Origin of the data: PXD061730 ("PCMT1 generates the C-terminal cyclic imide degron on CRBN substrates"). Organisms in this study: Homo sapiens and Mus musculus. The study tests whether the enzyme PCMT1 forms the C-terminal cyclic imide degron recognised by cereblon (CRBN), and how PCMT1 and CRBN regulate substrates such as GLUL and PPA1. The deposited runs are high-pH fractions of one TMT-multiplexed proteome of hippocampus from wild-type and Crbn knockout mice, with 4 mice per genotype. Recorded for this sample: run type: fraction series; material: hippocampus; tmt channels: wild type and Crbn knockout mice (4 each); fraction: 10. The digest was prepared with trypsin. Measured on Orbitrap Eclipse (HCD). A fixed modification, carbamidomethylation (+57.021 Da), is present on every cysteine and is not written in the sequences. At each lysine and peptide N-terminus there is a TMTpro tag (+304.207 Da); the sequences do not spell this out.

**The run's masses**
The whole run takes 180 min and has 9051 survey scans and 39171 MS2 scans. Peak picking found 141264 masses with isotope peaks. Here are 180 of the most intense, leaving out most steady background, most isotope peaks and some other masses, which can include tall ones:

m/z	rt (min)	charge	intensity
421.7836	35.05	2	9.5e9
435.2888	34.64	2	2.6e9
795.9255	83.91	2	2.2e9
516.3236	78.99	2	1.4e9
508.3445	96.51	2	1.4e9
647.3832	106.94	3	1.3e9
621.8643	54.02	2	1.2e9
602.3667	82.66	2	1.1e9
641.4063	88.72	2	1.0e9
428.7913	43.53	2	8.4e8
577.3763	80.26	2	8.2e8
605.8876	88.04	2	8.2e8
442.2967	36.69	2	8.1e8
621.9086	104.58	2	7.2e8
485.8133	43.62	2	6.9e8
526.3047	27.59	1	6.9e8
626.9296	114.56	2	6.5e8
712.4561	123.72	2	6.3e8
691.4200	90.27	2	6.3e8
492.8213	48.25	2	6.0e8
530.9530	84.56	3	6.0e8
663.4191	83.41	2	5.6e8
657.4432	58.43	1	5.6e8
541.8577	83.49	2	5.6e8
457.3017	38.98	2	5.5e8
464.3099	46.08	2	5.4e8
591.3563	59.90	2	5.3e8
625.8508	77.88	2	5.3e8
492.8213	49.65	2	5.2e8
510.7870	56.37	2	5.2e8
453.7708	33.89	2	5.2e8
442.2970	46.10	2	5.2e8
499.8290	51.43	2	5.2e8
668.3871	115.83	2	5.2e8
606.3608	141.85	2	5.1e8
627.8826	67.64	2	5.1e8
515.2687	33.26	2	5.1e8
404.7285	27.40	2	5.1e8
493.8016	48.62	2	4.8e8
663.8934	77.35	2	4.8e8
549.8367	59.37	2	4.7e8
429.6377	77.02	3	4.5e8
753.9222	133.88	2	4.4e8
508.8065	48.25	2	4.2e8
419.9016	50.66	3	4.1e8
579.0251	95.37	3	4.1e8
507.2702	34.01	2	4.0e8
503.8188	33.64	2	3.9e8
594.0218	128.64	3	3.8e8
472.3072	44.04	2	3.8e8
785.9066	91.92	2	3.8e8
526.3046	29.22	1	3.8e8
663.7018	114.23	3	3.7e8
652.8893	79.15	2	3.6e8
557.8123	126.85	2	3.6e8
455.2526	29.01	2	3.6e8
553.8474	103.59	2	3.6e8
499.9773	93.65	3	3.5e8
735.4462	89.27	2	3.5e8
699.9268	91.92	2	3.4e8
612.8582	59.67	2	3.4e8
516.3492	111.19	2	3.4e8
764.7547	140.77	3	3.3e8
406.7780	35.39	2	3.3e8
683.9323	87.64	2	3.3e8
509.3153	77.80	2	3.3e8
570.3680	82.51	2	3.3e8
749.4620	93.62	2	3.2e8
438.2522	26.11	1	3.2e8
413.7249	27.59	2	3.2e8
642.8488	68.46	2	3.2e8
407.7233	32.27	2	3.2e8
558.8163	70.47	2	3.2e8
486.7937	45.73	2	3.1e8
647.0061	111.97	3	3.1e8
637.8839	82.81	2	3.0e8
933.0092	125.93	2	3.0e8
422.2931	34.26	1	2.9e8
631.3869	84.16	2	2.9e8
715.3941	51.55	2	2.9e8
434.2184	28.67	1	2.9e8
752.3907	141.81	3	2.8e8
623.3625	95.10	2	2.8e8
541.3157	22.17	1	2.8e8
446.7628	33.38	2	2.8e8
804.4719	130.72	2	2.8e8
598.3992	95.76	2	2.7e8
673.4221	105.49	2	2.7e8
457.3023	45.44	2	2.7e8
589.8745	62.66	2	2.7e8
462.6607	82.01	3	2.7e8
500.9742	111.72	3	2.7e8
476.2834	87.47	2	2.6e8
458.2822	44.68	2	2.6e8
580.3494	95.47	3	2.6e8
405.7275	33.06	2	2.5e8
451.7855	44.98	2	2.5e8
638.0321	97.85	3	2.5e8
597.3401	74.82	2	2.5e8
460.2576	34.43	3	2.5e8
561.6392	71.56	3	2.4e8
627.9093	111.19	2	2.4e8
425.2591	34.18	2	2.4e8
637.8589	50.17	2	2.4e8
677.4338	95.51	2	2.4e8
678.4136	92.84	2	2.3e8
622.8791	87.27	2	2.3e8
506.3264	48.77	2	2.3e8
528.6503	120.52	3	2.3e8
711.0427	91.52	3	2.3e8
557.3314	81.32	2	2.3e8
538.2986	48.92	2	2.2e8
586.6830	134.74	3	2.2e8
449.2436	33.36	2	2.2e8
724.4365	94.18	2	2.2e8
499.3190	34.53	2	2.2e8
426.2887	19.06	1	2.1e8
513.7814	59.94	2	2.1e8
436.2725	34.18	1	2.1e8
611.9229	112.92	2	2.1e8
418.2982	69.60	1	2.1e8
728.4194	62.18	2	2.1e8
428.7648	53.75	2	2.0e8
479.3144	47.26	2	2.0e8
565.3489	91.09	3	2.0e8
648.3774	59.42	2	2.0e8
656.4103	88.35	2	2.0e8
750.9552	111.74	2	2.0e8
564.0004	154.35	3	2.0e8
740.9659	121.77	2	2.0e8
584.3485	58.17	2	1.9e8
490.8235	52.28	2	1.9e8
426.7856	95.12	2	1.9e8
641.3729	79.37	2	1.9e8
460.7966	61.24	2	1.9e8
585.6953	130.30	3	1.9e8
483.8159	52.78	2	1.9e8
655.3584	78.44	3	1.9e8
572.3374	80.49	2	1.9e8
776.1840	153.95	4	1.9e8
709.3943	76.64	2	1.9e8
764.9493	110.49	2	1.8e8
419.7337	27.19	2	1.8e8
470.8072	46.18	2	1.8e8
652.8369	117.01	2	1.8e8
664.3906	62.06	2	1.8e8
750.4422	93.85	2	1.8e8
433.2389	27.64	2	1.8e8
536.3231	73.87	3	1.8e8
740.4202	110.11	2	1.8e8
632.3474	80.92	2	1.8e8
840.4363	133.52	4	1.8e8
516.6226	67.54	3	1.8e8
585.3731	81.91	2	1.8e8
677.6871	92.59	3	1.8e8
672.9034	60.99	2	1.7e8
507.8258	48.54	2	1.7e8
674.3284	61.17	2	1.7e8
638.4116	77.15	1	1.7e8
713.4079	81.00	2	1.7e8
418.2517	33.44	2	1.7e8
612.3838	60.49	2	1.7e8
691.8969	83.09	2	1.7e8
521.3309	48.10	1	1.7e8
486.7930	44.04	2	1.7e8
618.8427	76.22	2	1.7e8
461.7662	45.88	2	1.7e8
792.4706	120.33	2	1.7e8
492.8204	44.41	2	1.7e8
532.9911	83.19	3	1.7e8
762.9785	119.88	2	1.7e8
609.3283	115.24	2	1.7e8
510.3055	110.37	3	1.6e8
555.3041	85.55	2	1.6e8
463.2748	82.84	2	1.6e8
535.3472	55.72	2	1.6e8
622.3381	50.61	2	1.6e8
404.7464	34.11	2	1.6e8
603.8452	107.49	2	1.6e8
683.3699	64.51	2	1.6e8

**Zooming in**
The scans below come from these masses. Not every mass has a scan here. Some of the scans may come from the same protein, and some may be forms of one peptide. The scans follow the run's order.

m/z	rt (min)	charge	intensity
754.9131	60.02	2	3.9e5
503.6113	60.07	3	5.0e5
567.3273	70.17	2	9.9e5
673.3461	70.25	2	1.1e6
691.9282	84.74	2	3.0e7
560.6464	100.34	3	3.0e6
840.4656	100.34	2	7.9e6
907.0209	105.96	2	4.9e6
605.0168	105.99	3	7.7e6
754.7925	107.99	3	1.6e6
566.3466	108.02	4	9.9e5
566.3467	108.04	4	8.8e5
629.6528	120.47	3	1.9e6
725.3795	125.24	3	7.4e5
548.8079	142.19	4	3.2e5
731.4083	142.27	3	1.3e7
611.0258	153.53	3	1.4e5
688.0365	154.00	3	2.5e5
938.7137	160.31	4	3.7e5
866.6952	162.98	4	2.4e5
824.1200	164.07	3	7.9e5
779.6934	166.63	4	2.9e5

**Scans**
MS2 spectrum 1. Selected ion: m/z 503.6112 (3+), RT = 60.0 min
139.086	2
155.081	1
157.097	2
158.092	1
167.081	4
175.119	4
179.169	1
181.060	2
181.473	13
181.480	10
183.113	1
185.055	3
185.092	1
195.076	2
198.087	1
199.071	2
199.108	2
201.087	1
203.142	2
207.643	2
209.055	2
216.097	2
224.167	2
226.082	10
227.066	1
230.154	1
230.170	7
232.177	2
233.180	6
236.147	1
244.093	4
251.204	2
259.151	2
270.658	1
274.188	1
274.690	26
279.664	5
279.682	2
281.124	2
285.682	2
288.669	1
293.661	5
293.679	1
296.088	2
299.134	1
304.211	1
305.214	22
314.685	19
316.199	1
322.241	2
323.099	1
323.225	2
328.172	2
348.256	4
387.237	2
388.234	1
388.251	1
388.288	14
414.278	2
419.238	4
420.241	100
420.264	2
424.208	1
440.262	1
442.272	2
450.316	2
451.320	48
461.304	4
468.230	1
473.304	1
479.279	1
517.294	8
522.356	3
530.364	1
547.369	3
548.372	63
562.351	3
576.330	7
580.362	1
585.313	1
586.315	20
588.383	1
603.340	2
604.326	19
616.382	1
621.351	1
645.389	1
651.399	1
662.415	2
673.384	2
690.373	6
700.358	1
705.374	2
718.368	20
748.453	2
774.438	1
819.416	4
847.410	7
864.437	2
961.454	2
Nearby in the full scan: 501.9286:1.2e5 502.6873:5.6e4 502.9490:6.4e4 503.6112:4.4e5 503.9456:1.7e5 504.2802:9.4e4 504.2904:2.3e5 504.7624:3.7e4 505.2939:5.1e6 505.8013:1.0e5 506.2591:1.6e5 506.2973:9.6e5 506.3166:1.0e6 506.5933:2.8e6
Leading candidate: DPSNENPK (confidence 99%)
From: Antiviral innate immune response receptor RIG-I (Rigi, Q6Q899)
Peak labels: 157.097 (int PS-28) | 167.081 (int PS-18) | 185.092 (int PS) | 216.097 (int NE-28) | 226.082 (int NE-18) | 244.093 (int NE) | 274.690 (y2(2+)) | 281.124 (int PSN-18) | 299.134 (int PSN) | 305.214 (intact tag) | 420.241 (b1) | 451.320 (y1) | 517.294 (b2) | 530.364 (y2-18) | 548.372 (y2) | 576.330 (a3) | 586.315 (b3-18) | 604.326 (b3) | 645.389 (y3-17) | 662.415 (y3) | 690.373 (a4) | 700.358 (b4-18) | 718.368 (b4) | 774.438 (y4-17) | 819.416 (a5) | 847.410 (b5) | 961.454 (b6)

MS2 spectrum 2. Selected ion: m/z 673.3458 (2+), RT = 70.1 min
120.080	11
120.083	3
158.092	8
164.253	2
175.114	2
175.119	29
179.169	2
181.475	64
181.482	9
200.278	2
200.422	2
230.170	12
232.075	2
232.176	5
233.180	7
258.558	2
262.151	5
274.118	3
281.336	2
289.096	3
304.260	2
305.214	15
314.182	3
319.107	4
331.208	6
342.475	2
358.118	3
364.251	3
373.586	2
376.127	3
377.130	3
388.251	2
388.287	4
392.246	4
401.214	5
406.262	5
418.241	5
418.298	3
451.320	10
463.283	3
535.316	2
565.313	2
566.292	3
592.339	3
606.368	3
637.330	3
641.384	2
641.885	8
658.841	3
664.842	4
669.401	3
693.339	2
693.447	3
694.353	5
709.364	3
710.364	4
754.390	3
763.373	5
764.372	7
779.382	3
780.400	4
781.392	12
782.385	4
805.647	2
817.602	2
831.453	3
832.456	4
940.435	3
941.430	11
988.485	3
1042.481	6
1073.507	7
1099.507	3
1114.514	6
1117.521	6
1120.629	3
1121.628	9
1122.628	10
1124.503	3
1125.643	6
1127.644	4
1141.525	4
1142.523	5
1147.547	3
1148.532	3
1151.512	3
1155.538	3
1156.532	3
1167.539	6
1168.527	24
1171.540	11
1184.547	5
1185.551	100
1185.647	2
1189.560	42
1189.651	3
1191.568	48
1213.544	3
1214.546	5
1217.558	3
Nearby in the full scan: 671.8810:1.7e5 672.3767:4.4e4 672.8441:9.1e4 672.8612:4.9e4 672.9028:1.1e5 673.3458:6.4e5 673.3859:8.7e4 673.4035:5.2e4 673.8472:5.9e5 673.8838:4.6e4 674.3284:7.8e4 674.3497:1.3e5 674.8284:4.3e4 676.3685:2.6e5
Leading candidate: TCAGSFSGVR (confidence 99%)
From: Tubulin-specific chaperone cofactor E-like protein (Tbcel, Q8C5W3)
Peak labels: 120.080 (immonium F) | 158.092 (y1-17) | 175.119 (y1) | 305.214 (intact tag) | 314.182 (y3-17) | 331.208 (y3) | 401.214 (y4-17) | 406.262 (b1) | 418.241 (y4) | 565.313 (y5) | 566.292 (b2) | 637.330 (b3) | 664.842 (parent-17(2+)) | 694.353 (b4) | 709.364 (y7) | 763.373 (b5-18) | 780.400 (y8) | 781.392 (b5) | 940.435 (y9)

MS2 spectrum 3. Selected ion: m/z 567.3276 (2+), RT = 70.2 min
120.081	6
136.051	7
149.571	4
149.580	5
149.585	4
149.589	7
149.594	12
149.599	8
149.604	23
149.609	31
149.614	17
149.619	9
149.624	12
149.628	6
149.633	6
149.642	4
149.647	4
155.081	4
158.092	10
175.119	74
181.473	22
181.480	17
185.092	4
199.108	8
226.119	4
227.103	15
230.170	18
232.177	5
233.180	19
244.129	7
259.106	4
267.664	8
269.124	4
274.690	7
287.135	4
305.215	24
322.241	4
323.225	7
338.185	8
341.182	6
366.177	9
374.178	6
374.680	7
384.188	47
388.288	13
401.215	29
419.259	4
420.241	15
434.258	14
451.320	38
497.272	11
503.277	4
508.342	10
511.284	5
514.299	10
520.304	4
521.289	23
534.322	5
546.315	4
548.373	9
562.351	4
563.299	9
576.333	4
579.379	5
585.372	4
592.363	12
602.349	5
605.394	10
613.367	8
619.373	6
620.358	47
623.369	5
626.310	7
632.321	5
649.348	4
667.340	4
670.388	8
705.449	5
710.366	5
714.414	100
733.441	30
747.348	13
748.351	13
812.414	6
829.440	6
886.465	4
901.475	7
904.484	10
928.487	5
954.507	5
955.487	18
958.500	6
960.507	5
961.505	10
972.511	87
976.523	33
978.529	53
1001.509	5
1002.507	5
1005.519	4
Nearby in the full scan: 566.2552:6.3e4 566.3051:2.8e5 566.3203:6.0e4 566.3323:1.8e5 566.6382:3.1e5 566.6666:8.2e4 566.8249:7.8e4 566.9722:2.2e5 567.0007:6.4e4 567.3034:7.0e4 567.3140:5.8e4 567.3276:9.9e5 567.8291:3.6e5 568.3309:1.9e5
Leading candidate: DTVLPER (confidence 95%)
From: Isoform 2 of CBP80/20-dependent translation initiation factor (Ctif, Q6PEE2-2) (or a close relative)
Peak labels: 158.092 (y1-17) | 175.119 (y1) | 287.135 (y2-17) | 305.215 (intact tag) | 384.188 (y3-17) | 401.215 (y3) | 420.241 (b1) | 497.272 (y4-17) | 503.277 (b2-18) | 514.299 (y4) | 521.289 (b2) | 592.363 (a3) | 602.349 (b3-18) | 613.367 (y5) | 620.358 (b3) | 705.449 (a4) | 714.414 (y6) | 733.441 (b4)

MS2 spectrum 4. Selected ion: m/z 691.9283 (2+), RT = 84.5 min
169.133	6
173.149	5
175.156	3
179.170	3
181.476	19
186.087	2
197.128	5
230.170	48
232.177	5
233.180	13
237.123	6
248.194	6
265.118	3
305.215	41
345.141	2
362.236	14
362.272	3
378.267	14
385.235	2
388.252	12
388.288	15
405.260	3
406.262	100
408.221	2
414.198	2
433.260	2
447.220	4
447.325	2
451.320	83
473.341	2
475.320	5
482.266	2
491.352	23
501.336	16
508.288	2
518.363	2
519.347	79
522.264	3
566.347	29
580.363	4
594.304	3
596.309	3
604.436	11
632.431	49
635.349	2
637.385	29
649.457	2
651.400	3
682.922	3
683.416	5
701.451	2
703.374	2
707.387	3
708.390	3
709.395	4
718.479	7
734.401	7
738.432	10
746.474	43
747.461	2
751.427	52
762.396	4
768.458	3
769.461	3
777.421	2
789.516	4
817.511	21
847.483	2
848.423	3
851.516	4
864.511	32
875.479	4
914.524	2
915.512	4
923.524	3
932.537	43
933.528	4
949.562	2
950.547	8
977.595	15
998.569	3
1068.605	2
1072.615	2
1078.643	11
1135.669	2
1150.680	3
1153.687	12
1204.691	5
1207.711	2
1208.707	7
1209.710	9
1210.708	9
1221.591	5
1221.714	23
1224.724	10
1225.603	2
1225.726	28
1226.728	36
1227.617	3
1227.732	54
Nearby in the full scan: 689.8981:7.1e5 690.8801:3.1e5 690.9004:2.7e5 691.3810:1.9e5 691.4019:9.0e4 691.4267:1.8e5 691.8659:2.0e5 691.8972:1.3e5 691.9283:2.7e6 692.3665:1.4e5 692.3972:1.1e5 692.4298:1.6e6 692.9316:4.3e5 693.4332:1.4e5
Leading candidate: TIINADK (confidence 99%)
From: Calcineurin subunit B type 1 (Ppp3r1, Q63810)
Peak labels: 186.087 (int NA) | 305.215 (intact tag) | 378.267 (a1) | 406.262 (b1) | 414.198 (int INAD) | 451.320 (y1) | 491.352 (a2) | 501.336 (b2-18) | 519.347 (b2) | 566.347 (y2) | 604.436 (a3) | 632.431 (b3) | 637.385 (y3) | 682.922 (parent-18(2+)) | 683.416 (parent-17(2+)) | 718.479 (a4) | 734.401 (y4-17) | 746.474 (b4) | 751.427 (y4) | 789.516 (a5) | 817.511 (b5) | 847.483 (y5-17) | 864.511 (y5) | 914.524 (b6-18) | 915.512 (b6-17) | 932.537 (b6) | 977.595 (y6)

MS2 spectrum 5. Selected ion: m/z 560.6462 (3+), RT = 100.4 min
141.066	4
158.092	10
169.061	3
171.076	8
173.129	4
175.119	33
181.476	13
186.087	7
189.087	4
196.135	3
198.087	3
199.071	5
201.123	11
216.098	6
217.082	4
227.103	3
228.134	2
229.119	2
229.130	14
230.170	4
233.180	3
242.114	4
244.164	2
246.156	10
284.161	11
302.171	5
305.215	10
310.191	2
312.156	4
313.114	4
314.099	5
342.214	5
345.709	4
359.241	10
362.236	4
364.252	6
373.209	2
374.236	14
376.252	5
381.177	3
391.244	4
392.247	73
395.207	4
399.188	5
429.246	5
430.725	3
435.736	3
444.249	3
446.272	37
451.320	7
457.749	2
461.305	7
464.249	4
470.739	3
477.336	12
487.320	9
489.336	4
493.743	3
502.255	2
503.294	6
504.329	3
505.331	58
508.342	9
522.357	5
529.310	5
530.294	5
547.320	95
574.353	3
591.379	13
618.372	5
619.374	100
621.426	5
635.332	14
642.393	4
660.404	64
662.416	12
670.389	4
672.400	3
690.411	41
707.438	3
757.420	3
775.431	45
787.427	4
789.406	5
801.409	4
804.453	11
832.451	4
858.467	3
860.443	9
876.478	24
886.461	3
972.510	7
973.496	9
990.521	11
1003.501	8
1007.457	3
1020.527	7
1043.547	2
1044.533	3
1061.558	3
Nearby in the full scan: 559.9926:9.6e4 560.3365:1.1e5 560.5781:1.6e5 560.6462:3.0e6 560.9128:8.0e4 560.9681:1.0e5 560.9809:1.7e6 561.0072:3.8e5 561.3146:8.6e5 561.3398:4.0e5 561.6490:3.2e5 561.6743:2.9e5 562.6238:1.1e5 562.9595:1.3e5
Leading candidate: SLNANTDITSLAR (confidence 99%)
From: Kinesin-associated protein 3 (Kifap3, P70188)
Peak labels: 158.092 (y1-17) | 171.076 (int TS-18) | 173.129 (int SL-28) | 175.119 (y1) | 186.087 (int NA) | 189.087 (int TS) | 198.087 (int NT-18) | 199.071 (int TD-18) | 201.123 (int SL) | 216.098 (int NT) | 217.082 (int TD) | 228.134 (int LN) | 229.119 (int DI) | 229.130 (y2-17) | 246.156 (y2) | 284.161 (int ITS-18) | 302.171 (int ITS) | 305.215 (intact tag) | 342.214 (y3-17) | 359.241 (y3) | 364.252 (a1) | 373.209 (int TSLA) | 392.247 (b1) | 429.246 (y4-17) | 446.272 (y4) | 477.336 (a2) | 487.320 (b2-18) | 505.331 (b2) | 529.310 (y5-18) | 530.294 (y5-17) | 547.320 (y5) | 591.379 (a3) | 619.374 (b3) | 642.393 (y6-18) | 660.404 (y6) | 662.416 (a4) | 672.400 (b4-18) | 690.411 (b4) | 757.420 (y7-18) | 775.431 (y7) | 787.427 (b5-17) | 804.453 (b5) | 858.467 (y8-18) | 876.478 (y8) | 972.510 (y9-18) | 973.496 (y9-17) | 990.521 (y9) | 1003.501 (b7-17) | 1020.527 (b7) | 1043.547 (y10-18) | 1044.533 (y10-17) | 1061.558 (y10)
Further peaks fit a co-eluting peptide: SQDPGAVVLGK, charge 3, m/z 560.34; its peaks: 451.320 (y1) | 508.342 (y2) | 621.426 (y3) | 635.332 (b3) | 789.406 (b5) | 860.443 (b6)

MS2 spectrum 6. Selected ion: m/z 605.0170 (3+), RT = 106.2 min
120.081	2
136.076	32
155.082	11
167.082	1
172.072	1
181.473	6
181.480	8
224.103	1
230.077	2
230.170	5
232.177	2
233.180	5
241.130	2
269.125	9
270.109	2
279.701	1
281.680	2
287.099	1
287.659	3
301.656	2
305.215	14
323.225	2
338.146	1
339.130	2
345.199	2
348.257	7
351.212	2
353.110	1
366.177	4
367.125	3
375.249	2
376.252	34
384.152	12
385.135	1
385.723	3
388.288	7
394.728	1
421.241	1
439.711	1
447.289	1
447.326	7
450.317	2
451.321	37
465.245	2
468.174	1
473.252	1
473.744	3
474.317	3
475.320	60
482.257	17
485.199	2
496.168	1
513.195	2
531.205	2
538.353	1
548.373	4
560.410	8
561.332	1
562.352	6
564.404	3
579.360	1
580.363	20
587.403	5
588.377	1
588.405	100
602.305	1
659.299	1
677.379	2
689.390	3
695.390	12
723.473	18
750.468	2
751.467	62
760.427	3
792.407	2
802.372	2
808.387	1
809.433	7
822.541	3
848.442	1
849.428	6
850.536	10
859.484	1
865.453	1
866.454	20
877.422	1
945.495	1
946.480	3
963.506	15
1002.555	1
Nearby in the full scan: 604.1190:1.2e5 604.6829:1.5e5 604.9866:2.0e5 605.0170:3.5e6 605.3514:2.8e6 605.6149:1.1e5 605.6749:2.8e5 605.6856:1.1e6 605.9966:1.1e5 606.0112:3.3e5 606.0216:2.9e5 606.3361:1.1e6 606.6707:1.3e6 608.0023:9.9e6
Leading candidate: AVLYVPGNDEK (confidence 99%)
From: Citramalyl-CoA lyase, mitochondrial (Clybl, Q8R4N0)
Peak labels: 136.076 (immonium Y) | 155.082 (int PG) | 172.072 (int GN) | 230.077 (int ND) | 269.125 (int PGN) | 281.680 (y2-18(2+)) | 287.099 (int GND) | 305.215 (intact tag) | 348.257 (a1) | 376.252 (b1) | 384.152 (int PGND) | 447.326 (a2) | 451.321 (y1) | 473.252 (y6-18(2+)) | 473.744 (y6-17(2+)) | 475.320 (b2) | 482.257 (y6(2+)) | 513.195 (int PGNDE) | 560.410 (a3) | 562.352 (y2-18) | 580.363 (y2) | 588.405 (b3) | 677.379 (y3-18) | 695.390 (y3) | 723.473 (a4) | 751.467 (b4) | 792.407 (y4-17) | 809.433 (y4) | 822.541 (a5) | 848.442 (y5-18) | 849.428 (y5-17) | 850.536 (b5) | 866.454 (y5) | 945.495 (y6-18) | 946.480 (y6-17) | 963.506 (y6)

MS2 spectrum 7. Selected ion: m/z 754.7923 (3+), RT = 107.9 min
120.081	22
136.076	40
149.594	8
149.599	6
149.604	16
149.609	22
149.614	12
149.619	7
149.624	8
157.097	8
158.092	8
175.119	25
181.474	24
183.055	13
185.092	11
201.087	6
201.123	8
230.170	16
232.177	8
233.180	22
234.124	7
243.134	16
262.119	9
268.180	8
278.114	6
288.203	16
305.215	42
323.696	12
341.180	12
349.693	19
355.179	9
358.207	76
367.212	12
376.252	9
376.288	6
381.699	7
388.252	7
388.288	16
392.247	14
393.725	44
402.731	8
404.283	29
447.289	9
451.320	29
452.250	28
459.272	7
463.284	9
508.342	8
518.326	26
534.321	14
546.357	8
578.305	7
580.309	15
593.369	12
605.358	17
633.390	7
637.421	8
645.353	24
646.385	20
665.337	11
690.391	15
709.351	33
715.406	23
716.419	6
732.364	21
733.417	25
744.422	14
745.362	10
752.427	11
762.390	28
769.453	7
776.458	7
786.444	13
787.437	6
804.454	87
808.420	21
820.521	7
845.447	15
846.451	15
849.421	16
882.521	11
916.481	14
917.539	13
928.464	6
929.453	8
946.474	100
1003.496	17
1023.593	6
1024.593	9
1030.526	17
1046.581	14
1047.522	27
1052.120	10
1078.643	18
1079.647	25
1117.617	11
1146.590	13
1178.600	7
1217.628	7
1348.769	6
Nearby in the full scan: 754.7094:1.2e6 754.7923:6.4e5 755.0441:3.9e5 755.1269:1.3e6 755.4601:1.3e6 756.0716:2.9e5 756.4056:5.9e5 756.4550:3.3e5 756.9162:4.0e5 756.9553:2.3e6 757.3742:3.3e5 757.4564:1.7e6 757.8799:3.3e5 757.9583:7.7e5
Leading candidate: SAAAFKPVGSTSVK (confidence 90%)
From: PDZ and LIM domain protein 5 (Pdlim5, Q8CI51)
Peak labels: 120.081 (immonium F) | 305.215 (intact tag) | 392.247 (b1) | 451.320 (y1) | 463.284 (b2) | 534.321 (b3) | 605.358 (b4) | 637.421 (y3) | 752.427 (b5) | 882.521 (y6) | 1078.643 (y8)
Further peaks fit a co-eluting peptide: VNQSALEAVTPSPSFQQR, charge 3, m/z 755.07; its peaks: 175.119 (y1) | 518.326 (b2) | 578.305 (y4) | 646.385 (b3) | 665.337 (y5) | 733.417 (b4) | 762.390 (y6) | 804.454 (b5) | 849.421 (y7) | 917.539 (b6) | 946.474 (y8) | 1046.581 (b7) | 1047.522 (y9) | 1117.617 (b8) | 1146.590 (y10) | 1217.628 (y11)

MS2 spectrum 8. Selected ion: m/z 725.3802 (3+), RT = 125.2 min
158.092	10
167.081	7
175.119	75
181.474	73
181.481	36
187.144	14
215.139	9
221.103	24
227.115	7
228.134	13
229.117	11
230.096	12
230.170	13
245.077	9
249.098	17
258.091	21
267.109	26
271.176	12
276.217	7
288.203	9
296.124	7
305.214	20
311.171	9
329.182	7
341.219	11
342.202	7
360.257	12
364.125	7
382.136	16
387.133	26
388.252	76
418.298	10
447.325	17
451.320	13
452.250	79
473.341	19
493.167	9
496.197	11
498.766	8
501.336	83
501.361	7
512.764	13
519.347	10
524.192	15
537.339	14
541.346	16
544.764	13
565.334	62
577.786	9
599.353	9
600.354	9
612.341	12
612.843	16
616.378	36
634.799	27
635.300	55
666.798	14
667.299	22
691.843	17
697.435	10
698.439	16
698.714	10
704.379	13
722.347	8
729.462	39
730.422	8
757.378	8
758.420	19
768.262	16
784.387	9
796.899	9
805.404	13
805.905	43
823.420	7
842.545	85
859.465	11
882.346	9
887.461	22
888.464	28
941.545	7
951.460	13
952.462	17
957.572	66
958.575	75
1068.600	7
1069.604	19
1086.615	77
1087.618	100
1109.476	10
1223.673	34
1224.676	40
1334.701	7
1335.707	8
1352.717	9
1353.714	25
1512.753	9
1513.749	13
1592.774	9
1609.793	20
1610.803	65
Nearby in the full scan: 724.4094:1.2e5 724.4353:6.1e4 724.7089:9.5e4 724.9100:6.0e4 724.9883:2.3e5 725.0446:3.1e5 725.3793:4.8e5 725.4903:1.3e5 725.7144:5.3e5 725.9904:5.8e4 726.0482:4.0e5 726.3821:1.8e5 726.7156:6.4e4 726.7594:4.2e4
Leading candidate: M[Oxidation]IPCEHEDLLNITLR (confidence 99%)
From: Kinesin-associated protein 3 (Kifap3, P70188)
Peak labels: 158.092 (y1-17) | 175.119 (y1) | 271.176 (y2-17) | 288.203 (y2) | 305.214 (intact tag) | 311.171 (int NIT-18) | 329.182 (int NIT) | 341.219 (int LLN) | 342.202 (int DLL) | 364.125 (int HED-18) | 382.136 (int HED) | 387.133 (int PCE) | 452.250 (b1) | 501.336 (b2-64) | 524.192 (int PCEH) | 537.339 (a2) | 544.764 (b6(2+)) | 565.334 (b2) | 599.353 (y5-17) | 612.341 (y10(2+)) | 612.843 (y10(2+) M+1) | 616.378 (y5) | 666.798 (b8(2+)) | 667.299 (b8(2+) M+1) | 729.462 (y6) | 758.420 (b4-64) | 768.262 (int PCEHED) | 805.404 (y13(2+)) | 842.545 (y7) | 887.461 (b5-64) | 951.460 (b5) | 957.572 (y8) | 958.575 (y8 M+1) | 1068.600 (y9-18) | 1086.615 (y9) | 1087.618 (y9 M+1) | 1223.673 (y10) | 1224.676 (y10 M+1) | 1334.701 (y11-18) | 1335.707 (y11-18 M+1) | 1352.717 (y11) | 1512.753 (y12) | 1513.749 (y12 M+1) | 1592.774 (y13-17) | 1609.793 (y13)

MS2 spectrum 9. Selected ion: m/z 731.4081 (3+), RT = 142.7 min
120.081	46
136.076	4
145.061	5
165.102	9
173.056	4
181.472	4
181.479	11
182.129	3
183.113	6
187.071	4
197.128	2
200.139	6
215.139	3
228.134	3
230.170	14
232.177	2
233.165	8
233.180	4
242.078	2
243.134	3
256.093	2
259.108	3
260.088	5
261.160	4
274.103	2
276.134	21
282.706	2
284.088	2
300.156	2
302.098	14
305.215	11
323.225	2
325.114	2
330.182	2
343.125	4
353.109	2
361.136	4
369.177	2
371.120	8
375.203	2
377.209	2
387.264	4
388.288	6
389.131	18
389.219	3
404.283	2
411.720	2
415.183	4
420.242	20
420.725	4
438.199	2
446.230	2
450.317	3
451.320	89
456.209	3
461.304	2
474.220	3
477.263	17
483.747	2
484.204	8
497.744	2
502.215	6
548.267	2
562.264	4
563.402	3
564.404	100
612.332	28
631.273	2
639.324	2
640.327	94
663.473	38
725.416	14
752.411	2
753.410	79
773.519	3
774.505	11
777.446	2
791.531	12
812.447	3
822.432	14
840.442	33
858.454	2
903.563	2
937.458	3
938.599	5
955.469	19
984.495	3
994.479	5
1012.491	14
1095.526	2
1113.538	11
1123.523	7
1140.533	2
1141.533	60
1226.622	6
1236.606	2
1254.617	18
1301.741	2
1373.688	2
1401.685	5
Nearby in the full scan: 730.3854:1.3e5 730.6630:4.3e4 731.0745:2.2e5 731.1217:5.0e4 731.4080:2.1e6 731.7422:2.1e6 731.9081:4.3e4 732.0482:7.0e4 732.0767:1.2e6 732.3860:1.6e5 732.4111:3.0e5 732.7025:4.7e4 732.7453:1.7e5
Leading candidate: DGYISN[Deamidated]GELFQVLK (confidence 99%)
From: Calcineurin subunit B type 1 (Ppp3r1, Q63810) (or a close relative)
Peak labels: 120.081 (immonium F) | 136.076 (immonium Y) | 145.061 (int N[Deamidated]G-28) | 173.056 (int N[Deamidated]G) | 187.071 (int GE) | 200.139 (int QV-28) | 215.139 (int EL-28) | 228.134 (int QV) | 233.165 (int LF-28) | 242.078 (int SN[Deamidated]G-18) | 243.134 (int EL) | 260.088 (int SN[Deamidated]G) | 261.160 (int LF) | 276.134 (int FQ) | 282.706 (y2(2+)) | 284.088 (int N[Deamidated]GE-18) | 300.156 (int GEL) | 302.098 (int N[Deamidated]GE) | 305.215 (intact tag) | 375.203 (int FQV) | 389.131 (int SN[Deamidated]GE) | 389.219 (int LFQ) | 415.183 (int N[Deamidated]GEL) | 420.242 (b1) | 451.320 (y1) | 477.263 (b2) | 564.404 (y2) | 612.332 (a3) | 640.327 (b3) | 663.473 (y3) | 725.416 (a4) | 753.410 (b4) | 773.519 (y4-18) | 774.505 (y4-17) | 791.531 (y4) | 812.447 (a5) | 822.432 (b5-18) | 840.442 (b5) | 937.458 (b6-18) | 938.599 (y5) | 955.469 (b6) | 984.495 (a7) | 994.479 (b7-18) | 1012.491 (b7) | 1113.538 (a8) | 1123.523 (b8-18) | 1141.533 (b8) | 1226.622 (a9) | 1236.606 (b9-18) | 1254.617 (b9) | 1373.688 (a10) | 1401.685 (b10)

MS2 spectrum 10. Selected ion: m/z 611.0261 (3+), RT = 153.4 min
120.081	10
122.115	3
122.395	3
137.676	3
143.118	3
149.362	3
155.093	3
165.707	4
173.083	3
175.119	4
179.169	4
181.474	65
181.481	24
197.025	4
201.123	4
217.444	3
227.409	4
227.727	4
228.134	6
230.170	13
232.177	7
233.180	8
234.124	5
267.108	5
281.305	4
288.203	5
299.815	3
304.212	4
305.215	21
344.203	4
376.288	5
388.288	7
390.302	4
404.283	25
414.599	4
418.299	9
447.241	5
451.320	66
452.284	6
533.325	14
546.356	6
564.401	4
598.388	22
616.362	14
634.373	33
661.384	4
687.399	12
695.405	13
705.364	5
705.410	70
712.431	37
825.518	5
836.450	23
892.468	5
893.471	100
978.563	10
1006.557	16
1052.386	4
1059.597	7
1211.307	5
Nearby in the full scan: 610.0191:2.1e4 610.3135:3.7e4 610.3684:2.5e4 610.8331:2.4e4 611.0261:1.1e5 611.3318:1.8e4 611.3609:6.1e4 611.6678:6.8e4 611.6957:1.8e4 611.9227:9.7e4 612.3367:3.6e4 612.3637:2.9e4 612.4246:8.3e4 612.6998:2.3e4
Leading candidate: VETAMGLLNFK (confidence 99%)
From: Citramalyl-CoA lyase, mitochondrial (Clybl, Q8R4N0)
Peak labels: 120.081 (immonium F) | 228.134 (int LN) | 305.215 (intact tag) | 376.288 (a1) | 404.283 (b1) | 451.320 (y1) | 533.325 (b2) | 598.388 (y2) | 616.362 (b3-18) | 634.373 (b3) | 687.399 (b4-18) | 695.405 (y3-17) | 705.410 (b4) | 712.431 (y3) | 825.518 (y4) | 836.450 (b5) | 893.471 (b6) | 978.563 (a7) | 1006.557 (b7)

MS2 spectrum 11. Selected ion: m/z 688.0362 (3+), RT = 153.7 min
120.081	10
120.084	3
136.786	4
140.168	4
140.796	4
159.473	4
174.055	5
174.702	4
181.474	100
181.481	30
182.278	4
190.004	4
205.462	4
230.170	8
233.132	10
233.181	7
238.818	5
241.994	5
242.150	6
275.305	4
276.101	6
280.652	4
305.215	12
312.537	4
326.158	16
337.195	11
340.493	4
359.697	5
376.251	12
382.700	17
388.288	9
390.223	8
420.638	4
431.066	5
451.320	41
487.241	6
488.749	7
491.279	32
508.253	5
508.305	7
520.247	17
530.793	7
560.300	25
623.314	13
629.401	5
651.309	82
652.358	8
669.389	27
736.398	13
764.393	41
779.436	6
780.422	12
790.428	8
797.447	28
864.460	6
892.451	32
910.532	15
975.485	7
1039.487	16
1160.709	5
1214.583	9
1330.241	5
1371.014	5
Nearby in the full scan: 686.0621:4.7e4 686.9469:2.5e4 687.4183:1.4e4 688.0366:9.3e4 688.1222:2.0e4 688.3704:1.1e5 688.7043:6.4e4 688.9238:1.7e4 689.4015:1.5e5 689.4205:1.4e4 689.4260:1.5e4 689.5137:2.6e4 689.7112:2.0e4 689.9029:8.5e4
Leading candidate: ADCLQM[Oxidation]ILQW[Dioxidation]K (confidence 90%)
From: Ankyrin repeat and IBR domain-containing protein 1 (Ankib1, Q6ZPS6)
Peak labels: 242.150 (int LQ) | 276.101 (int QM[Oxidation]) | 305.215 (intact tag) | 376.251 (b1) | 451.320 (y1) | 491.279 (b2) | 623.314 (a3) | 651.309 (b3) | 652.358 (y2-17) | 669.389 (y2) | 736.398 (a4) | 764.393 (b4) | 779.436 (y3-18) | 780.422 (y3-17) | 797.447 (y3) | 864.460 (a5) | 892.451 (b5) | 910.532 (y4) | 975.485 (b6-64) | 1039.487 (b6)

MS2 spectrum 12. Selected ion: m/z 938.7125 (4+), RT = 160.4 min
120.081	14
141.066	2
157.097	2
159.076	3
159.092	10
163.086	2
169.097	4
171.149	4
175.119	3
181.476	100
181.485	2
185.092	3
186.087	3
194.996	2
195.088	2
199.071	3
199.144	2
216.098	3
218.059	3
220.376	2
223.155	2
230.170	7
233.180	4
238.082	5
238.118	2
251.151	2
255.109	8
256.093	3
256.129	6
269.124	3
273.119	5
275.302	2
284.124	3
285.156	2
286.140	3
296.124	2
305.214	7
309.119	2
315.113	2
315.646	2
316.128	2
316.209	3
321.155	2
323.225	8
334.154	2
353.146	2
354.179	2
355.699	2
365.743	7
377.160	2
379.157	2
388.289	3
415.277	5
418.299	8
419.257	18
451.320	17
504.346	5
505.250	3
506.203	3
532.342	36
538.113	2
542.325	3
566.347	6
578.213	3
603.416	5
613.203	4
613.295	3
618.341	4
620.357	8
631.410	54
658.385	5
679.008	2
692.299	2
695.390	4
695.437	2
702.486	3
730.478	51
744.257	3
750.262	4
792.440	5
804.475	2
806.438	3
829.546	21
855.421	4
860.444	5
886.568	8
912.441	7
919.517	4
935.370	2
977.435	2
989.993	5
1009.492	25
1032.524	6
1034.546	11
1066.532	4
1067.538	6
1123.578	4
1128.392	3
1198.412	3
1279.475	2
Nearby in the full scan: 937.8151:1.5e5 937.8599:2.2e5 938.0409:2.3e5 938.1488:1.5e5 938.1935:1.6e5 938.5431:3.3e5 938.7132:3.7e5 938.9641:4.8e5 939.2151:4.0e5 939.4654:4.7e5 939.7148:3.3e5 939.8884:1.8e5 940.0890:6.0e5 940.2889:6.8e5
Leading candidate: NLVVVGQSAFADFDGDGHMDHLLPGCEDK (confidence 99%)
From: T-cell immunomodulatory protein (Itfg1, Q99KW9)
Peak labels: 120.081 (immonium F) | 141.066 (int SA-18) | 157.097 (int VG) | 159.076 (int SA) | 171.149 (int VV-28) | 186.087 (int GQ) | 195.088 (int GH) | 199.144 (int VV) | 216.098 (int QS) | 218.059 (int GC) | 223.155 (int HL-28) | 251.151 (int HL) | 255.109 (int GQS-18) | 273.119 (int GQS) | 285.156 (int VGQ) | 305.214 (intact tag) | 315.113 (int PGC) | 419.257 (b1) | 451.320 (y1) | 504.346 (a2) | 505.250 (y6(2+)) | 532.342 (b2) | 566.347 (y2) | 603.416 (a3) | 631.410 (b3) | 695.390 (y3) | 702.486 (a4) | 730.478 (b4) | 829.546 (b5) | 855.421 (y4) | 886.568 (b6) | 912.441 (y5) | 1009.492 (y6) | 1067.538 (b18(2+))

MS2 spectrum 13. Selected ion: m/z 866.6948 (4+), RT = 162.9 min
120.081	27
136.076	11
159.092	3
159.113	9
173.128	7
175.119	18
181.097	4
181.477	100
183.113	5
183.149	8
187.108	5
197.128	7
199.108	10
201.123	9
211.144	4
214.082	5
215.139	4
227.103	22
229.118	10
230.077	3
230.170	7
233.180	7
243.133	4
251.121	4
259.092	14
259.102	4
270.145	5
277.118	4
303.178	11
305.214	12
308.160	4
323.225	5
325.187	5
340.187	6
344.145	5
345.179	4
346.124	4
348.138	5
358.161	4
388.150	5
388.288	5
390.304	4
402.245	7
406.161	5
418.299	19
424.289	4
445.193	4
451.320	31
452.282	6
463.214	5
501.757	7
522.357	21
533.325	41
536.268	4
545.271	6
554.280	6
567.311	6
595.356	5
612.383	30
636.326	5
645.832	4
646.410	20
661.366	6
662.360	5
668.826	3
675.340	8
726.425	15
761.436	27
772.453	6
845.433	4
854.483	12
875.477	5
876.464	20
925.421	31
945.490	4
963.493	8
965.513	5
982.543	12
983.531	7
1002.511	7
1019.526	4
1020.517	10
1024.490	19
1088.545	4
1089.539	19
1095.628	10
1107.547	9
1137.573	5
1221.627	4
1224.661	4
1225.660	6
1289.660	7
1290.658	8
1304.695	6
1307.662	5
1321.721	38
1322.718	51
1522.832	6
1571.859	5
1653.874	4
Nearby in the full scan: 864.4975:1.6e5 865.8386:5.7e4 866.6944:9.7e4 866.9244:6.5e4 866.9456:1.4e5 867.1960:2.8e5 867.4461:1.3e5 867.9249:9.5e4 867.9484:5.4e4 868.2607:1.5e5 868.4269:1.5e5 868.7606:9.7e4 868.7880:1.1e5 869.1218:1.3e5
Leading candidate: LDLDN[Deamidated]SGSLSVEEFMSLPELQQNPLVQR (confidence 98%)
From: Calcineurin subunit B type 1 (Ppp3r1, Q63810)
Peak labels: 120.081 (immonium F) | 175.119 (y1) | 303.178 (y2) | 305.214 (intact tag) | 325.187 (int NPL) | 340.187 (int LPE) | 344.145 (int DLD) | 345.179 (int SGSL) | 358.161 (int VEE) | 388.150 (int EEF-18) | 390.304 (a1) | 402.245 (y3) | 406.161 (int EEF) | 418.299 (b1) | 445.193 (int SVEE) | 533.325 (b2) | 595.356 (y5-17) | 612.383 (y5) | 646.410 (b3) | 661.366 (y11(2+)) | 726.425 (y6) | 761.436 (b4) | 854.483 (y7) | 876.464 (b5) | 945.490 (b6-18) | 963.493 (b6) | 965.513 (y8-17) | 982.543 (y8) | 1002.511 (b7-18) | 1020.517 (b7) | 1089.539 (b8-18) | 1095.628 (y9) | 1107.547 (b8) | 1224.661 (y10) | 1289.660 (b10-18) | 1290.658 (b10-18 M+1) | 1304.695 (y11-17) | 1307.662 (b10) | 1321.721 (y11) | 1322.718 (y11 M+1)

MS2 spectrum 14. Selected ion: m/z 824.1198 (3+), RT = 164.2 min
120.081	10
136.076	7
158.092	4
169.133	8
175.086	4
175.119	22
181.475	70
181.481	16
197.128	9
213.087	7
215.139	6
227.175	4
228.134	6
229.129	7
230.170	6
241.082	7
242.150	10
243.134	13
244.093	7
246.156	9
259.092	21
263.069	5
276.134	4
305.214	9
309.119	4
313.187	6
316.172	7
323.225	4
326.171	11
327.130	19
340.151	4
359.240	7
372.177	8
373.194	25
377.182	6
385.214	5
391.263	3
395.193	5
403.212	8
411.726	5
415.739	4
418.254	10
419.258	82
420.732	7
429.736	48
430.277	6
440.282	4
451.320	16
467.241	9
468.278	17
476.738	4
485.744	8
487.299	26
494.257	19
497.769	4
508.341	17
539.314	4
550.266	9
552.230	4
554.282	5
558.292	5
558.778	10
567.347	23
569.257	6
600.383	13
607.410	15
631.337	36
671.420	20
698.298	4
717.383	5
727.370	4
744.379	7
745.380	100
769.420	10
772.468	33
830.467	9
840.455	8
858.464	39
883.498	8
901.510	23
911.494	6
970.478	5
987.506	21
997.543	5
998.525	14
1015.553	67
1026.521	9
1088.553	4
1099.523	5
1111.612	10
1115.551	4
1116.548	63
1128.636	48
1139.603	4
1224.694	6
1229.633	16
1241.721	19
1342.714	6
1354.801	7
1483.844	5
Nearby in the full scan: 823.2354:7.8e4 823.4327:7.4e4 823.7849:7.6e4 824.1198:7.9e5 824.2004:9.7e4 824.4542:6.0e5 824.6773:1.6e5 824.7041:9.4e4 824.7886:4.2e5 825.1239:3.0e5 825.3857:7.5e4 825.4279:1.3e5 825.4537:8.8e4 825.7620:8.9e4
Leading candidate: NPDNLEELLLNETALGALAR (confidence 99%)
From: Kinesin-associated protein 3 (Kifap3, P70188)
Peak labels: 158.092 (y1-17) | 175.119 (y1) | 213.087 (int PD) | 215.139 (int LE-28) | 227.175 (int LL) | 228.134 (int NL) | 229.129 (y2-17) | 241.082 (int EE-18) | 242.150 (int ALG) | 243.134 (int LE) | 244.093 (int NE) | 246.156 (y2) | 259.092 (int EE) | 305.214 (intact tag) | 313.187 (int ALGA) | 327.130 (int PDN) | 359.240 (y3) | 372.177 (int LEE) | 391.263 (a1) | 419.258 (b1) | 430.277 (y4) | 487.299 (y5) | 569.257 (int PDNLE) | 600.383 (y6) | 631.337 (b3) | 671.420 (y7) | 698.298 (int PDNLEE) | 717.383 (a4) | 727.370 (b4-18) | 745.380 (b4) | 772.468 (y8) | 830.467 (a5) | 840.455 (b5-18) | 858.464 (b5) | 883.498 (y9-18) | 901.510 (y9) | 970.478 (b6-17) | 987.506 (b6) | 997.543 (y10-18) | 998.525 (y10-17) | 1015.553 (y10) | 1088.553 (a7) | 1099.523 (b7-17) | 1111.612 (y11-17) | 1116.548 (b7) | 1128.636 (y11) | 1224.694 (y12-17) | 1229.633 (b8) | 1241.721 (y12) | 1342.714 (b9) | 1354.801 (y13) | 1483.844 (y14)

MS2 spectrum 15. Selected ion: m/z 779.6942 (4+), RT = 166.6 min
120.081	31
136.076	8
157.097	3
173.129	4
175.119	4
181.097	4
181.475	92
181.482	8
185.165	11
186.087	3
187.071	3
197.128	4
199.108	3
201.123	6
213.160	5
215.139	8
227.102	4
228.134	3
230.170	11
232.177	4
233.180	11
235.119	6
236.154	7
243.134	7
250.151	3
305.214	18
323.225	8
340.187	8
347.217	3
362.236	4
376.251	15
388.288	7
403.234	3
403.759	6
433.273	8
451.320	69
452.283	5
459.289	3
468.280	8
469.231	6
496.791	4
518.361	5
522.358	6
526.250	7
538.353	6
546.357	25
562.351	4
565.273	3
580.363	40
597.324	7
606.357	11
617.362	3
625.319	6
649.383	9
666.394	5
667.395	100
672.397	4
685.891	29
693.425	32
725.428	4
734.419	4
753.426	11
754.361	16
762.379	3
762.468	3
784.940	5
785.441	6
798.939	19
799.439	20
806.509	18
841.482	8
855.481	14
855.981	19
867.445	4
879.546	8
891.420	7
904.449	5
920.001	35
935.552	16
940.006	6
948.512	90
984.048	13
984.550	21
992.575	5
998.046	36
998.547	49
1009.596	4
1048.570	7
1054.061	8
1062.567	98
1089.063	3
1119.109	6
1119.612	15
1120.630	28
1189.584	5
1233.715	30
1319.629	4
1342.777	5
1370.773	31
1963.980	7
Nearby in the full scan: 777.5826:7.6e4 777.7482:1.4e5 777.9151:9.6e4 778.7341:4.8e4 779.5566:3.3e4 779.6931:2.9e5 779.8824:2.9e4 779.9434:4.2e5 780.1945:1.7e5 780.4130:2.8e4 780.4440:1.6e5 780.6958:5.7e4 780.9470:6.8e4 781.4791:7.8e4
Leading candidate: AGLFLEGQIHPELEGVEIVISEK (confidence 99%)
From: BOS complex subunit NOMO1 (NOMO1, Q15155, Homo sapiens) (or a close relative)
Peak labels: 120.081 (immonium F) | 157.097 (int GV) | 173.129 (int IS-28) | 185.165 (int IV-28) | 186.087 (int GQ) | 187.071 (int EG) | 199.108 (int PE-28) | 201.123 (int IS) | 213.160 (int IV) | 215.139 (int LE-28) | 227.102 (int PE) | 235.119 (int HP) | 243.134 (int LE) | 305.214 (intact tag) | 340.187 (int PEL) | 376.251 (b1) | 433.273 (b2) | 451.320 (y1) | 469.231 (int PELE) | 518.361 (a3) | 526.250 (int PELEG) | 546.357 (b3) | 562.351 (y2-18) | 580.363 (y2) | 625.319 (int PELEGV) | 649.383 (y3-18) | 667.395 (y3) | 685.891 (b10(2+)) | 693.425 (b4) | 734.419 (b11(2+)) | 762.468 (y4-18) | 798.939 (b12(2+)) | 799.439 (b12(2+) M+1) | 806.509 (b5) | 855.481 (b13(2+)) | 855.981 (b13(2+) M+1) | 879.546 (y5) | 920.001 (b14(2+)) | 935.552 (b6) | 940.006 (b15-17(2+)) | 948.512 (b15(2+)) | 992.575 (b7) | 998.046 (b16(2+)) | 998.547 (b16(2+) M+1) | 1054.061 (b17-17(2+)) | 1062.567 (b17(2+)) | 1119.109 (b18(2+)) | 1119.612 (b18(2+) M+1) | 1120.630 (b8) | 1233.715 (b9) | 1342.777 (a10) | 1370.773 (b10)

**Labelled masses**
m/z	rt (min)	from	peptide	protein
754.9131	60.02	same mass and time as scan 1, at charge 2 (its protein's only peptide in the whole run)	DPSNENPK	Rigi (rests on one peptide)
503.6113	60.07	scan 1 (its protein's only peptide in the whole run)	DPSNENPK	Rigi (rests on one peptide)
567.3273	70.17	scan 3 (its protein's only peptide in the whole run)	DTVLPER	Ctif (or a close relative) (rests on one peptide)
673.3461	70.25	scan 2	TCAGSFSGVR	Tbcel
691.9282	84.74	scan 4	TIINADK	Ppp3r1
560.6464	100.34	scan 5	SLNANTDITSLAR	Kifap3
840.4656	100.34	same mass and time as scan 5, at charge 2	SLNANTDITSLAR	Kifap3
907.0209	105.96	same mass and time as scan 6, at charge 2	AVLYVPGNDEK	Clybl
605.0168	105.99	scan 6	AVLYVPGNDEK	Clybl
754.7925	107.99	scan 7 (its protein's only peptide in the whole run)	SAAAFKPVGSTSVK	Pdlim5 (rests on one peptide)
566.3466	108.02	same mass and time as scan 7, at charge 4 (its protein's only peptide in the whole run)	SAAAFKPVGSTSVK	Pdlim5 (rests on one peptide)
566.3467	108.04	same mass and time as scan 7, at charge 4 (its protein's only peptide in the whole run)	SAAAFKPVGSTSVK	Pdlim5 (rests on one peptide)
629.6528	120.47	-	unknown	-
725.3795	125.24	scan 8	M[Oxidation]IPCEHEDLLNITLR	Kifap3
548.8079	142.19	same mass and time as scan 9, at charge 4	DGYISN[Deamidated]GELFQVLK	Ppp3r1 (or a close relative)
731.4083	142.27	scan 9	DGYISN[Deamidated]GELFQVLK	Ppp3r1 (or a close relative)
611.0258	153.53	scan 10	VETAMGLLNFK	Clybl
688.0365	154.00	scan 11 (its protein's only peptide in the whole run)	ADCLQM[Oxidation]ILQW[Dioxidation]K	Ankib1 (rests on one peptide)
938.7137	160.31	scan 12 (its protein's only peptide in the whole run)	NLVVVGQSAFADFDGDGHMDHLLPGCEDK	Itfg1 (rests on one peptide)
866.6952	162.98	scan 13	LDLDN[Deamidated]SGSLSVEEFMSLPELQQNPLVQR	Ppp3r1
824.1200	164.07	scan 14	NPDNLEELLLNETALGALAR	Kifap3
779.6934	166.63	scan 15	AGLFLEGQIHPELEGVEIVISEK	NOMO1 (or a close relative)

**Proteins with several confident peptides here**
- Scans 4, 9 and 13: 3 peptides of Calcineurin subunit B type 1 (Ppp3r1, Q63810). These scans cover residues 30-57, 104-117 and 136-142 of its 170 residues. 1 of the peptides could also come from a close relative.
- Scans 5, 8 and 14: 3 peptides of Kinesin-associated protein 3 (Kifap3, P70188). These scans cover residues 60-72, 162-181 and 352-366 of its 793 residues.
- Scans 6 and 10: 2 peptides of Citramalyl-CoA lyase, mitochondrial (Clybl, Q8R4N0). These scans cover residues 45-55 and 168-178 of its 338 residues.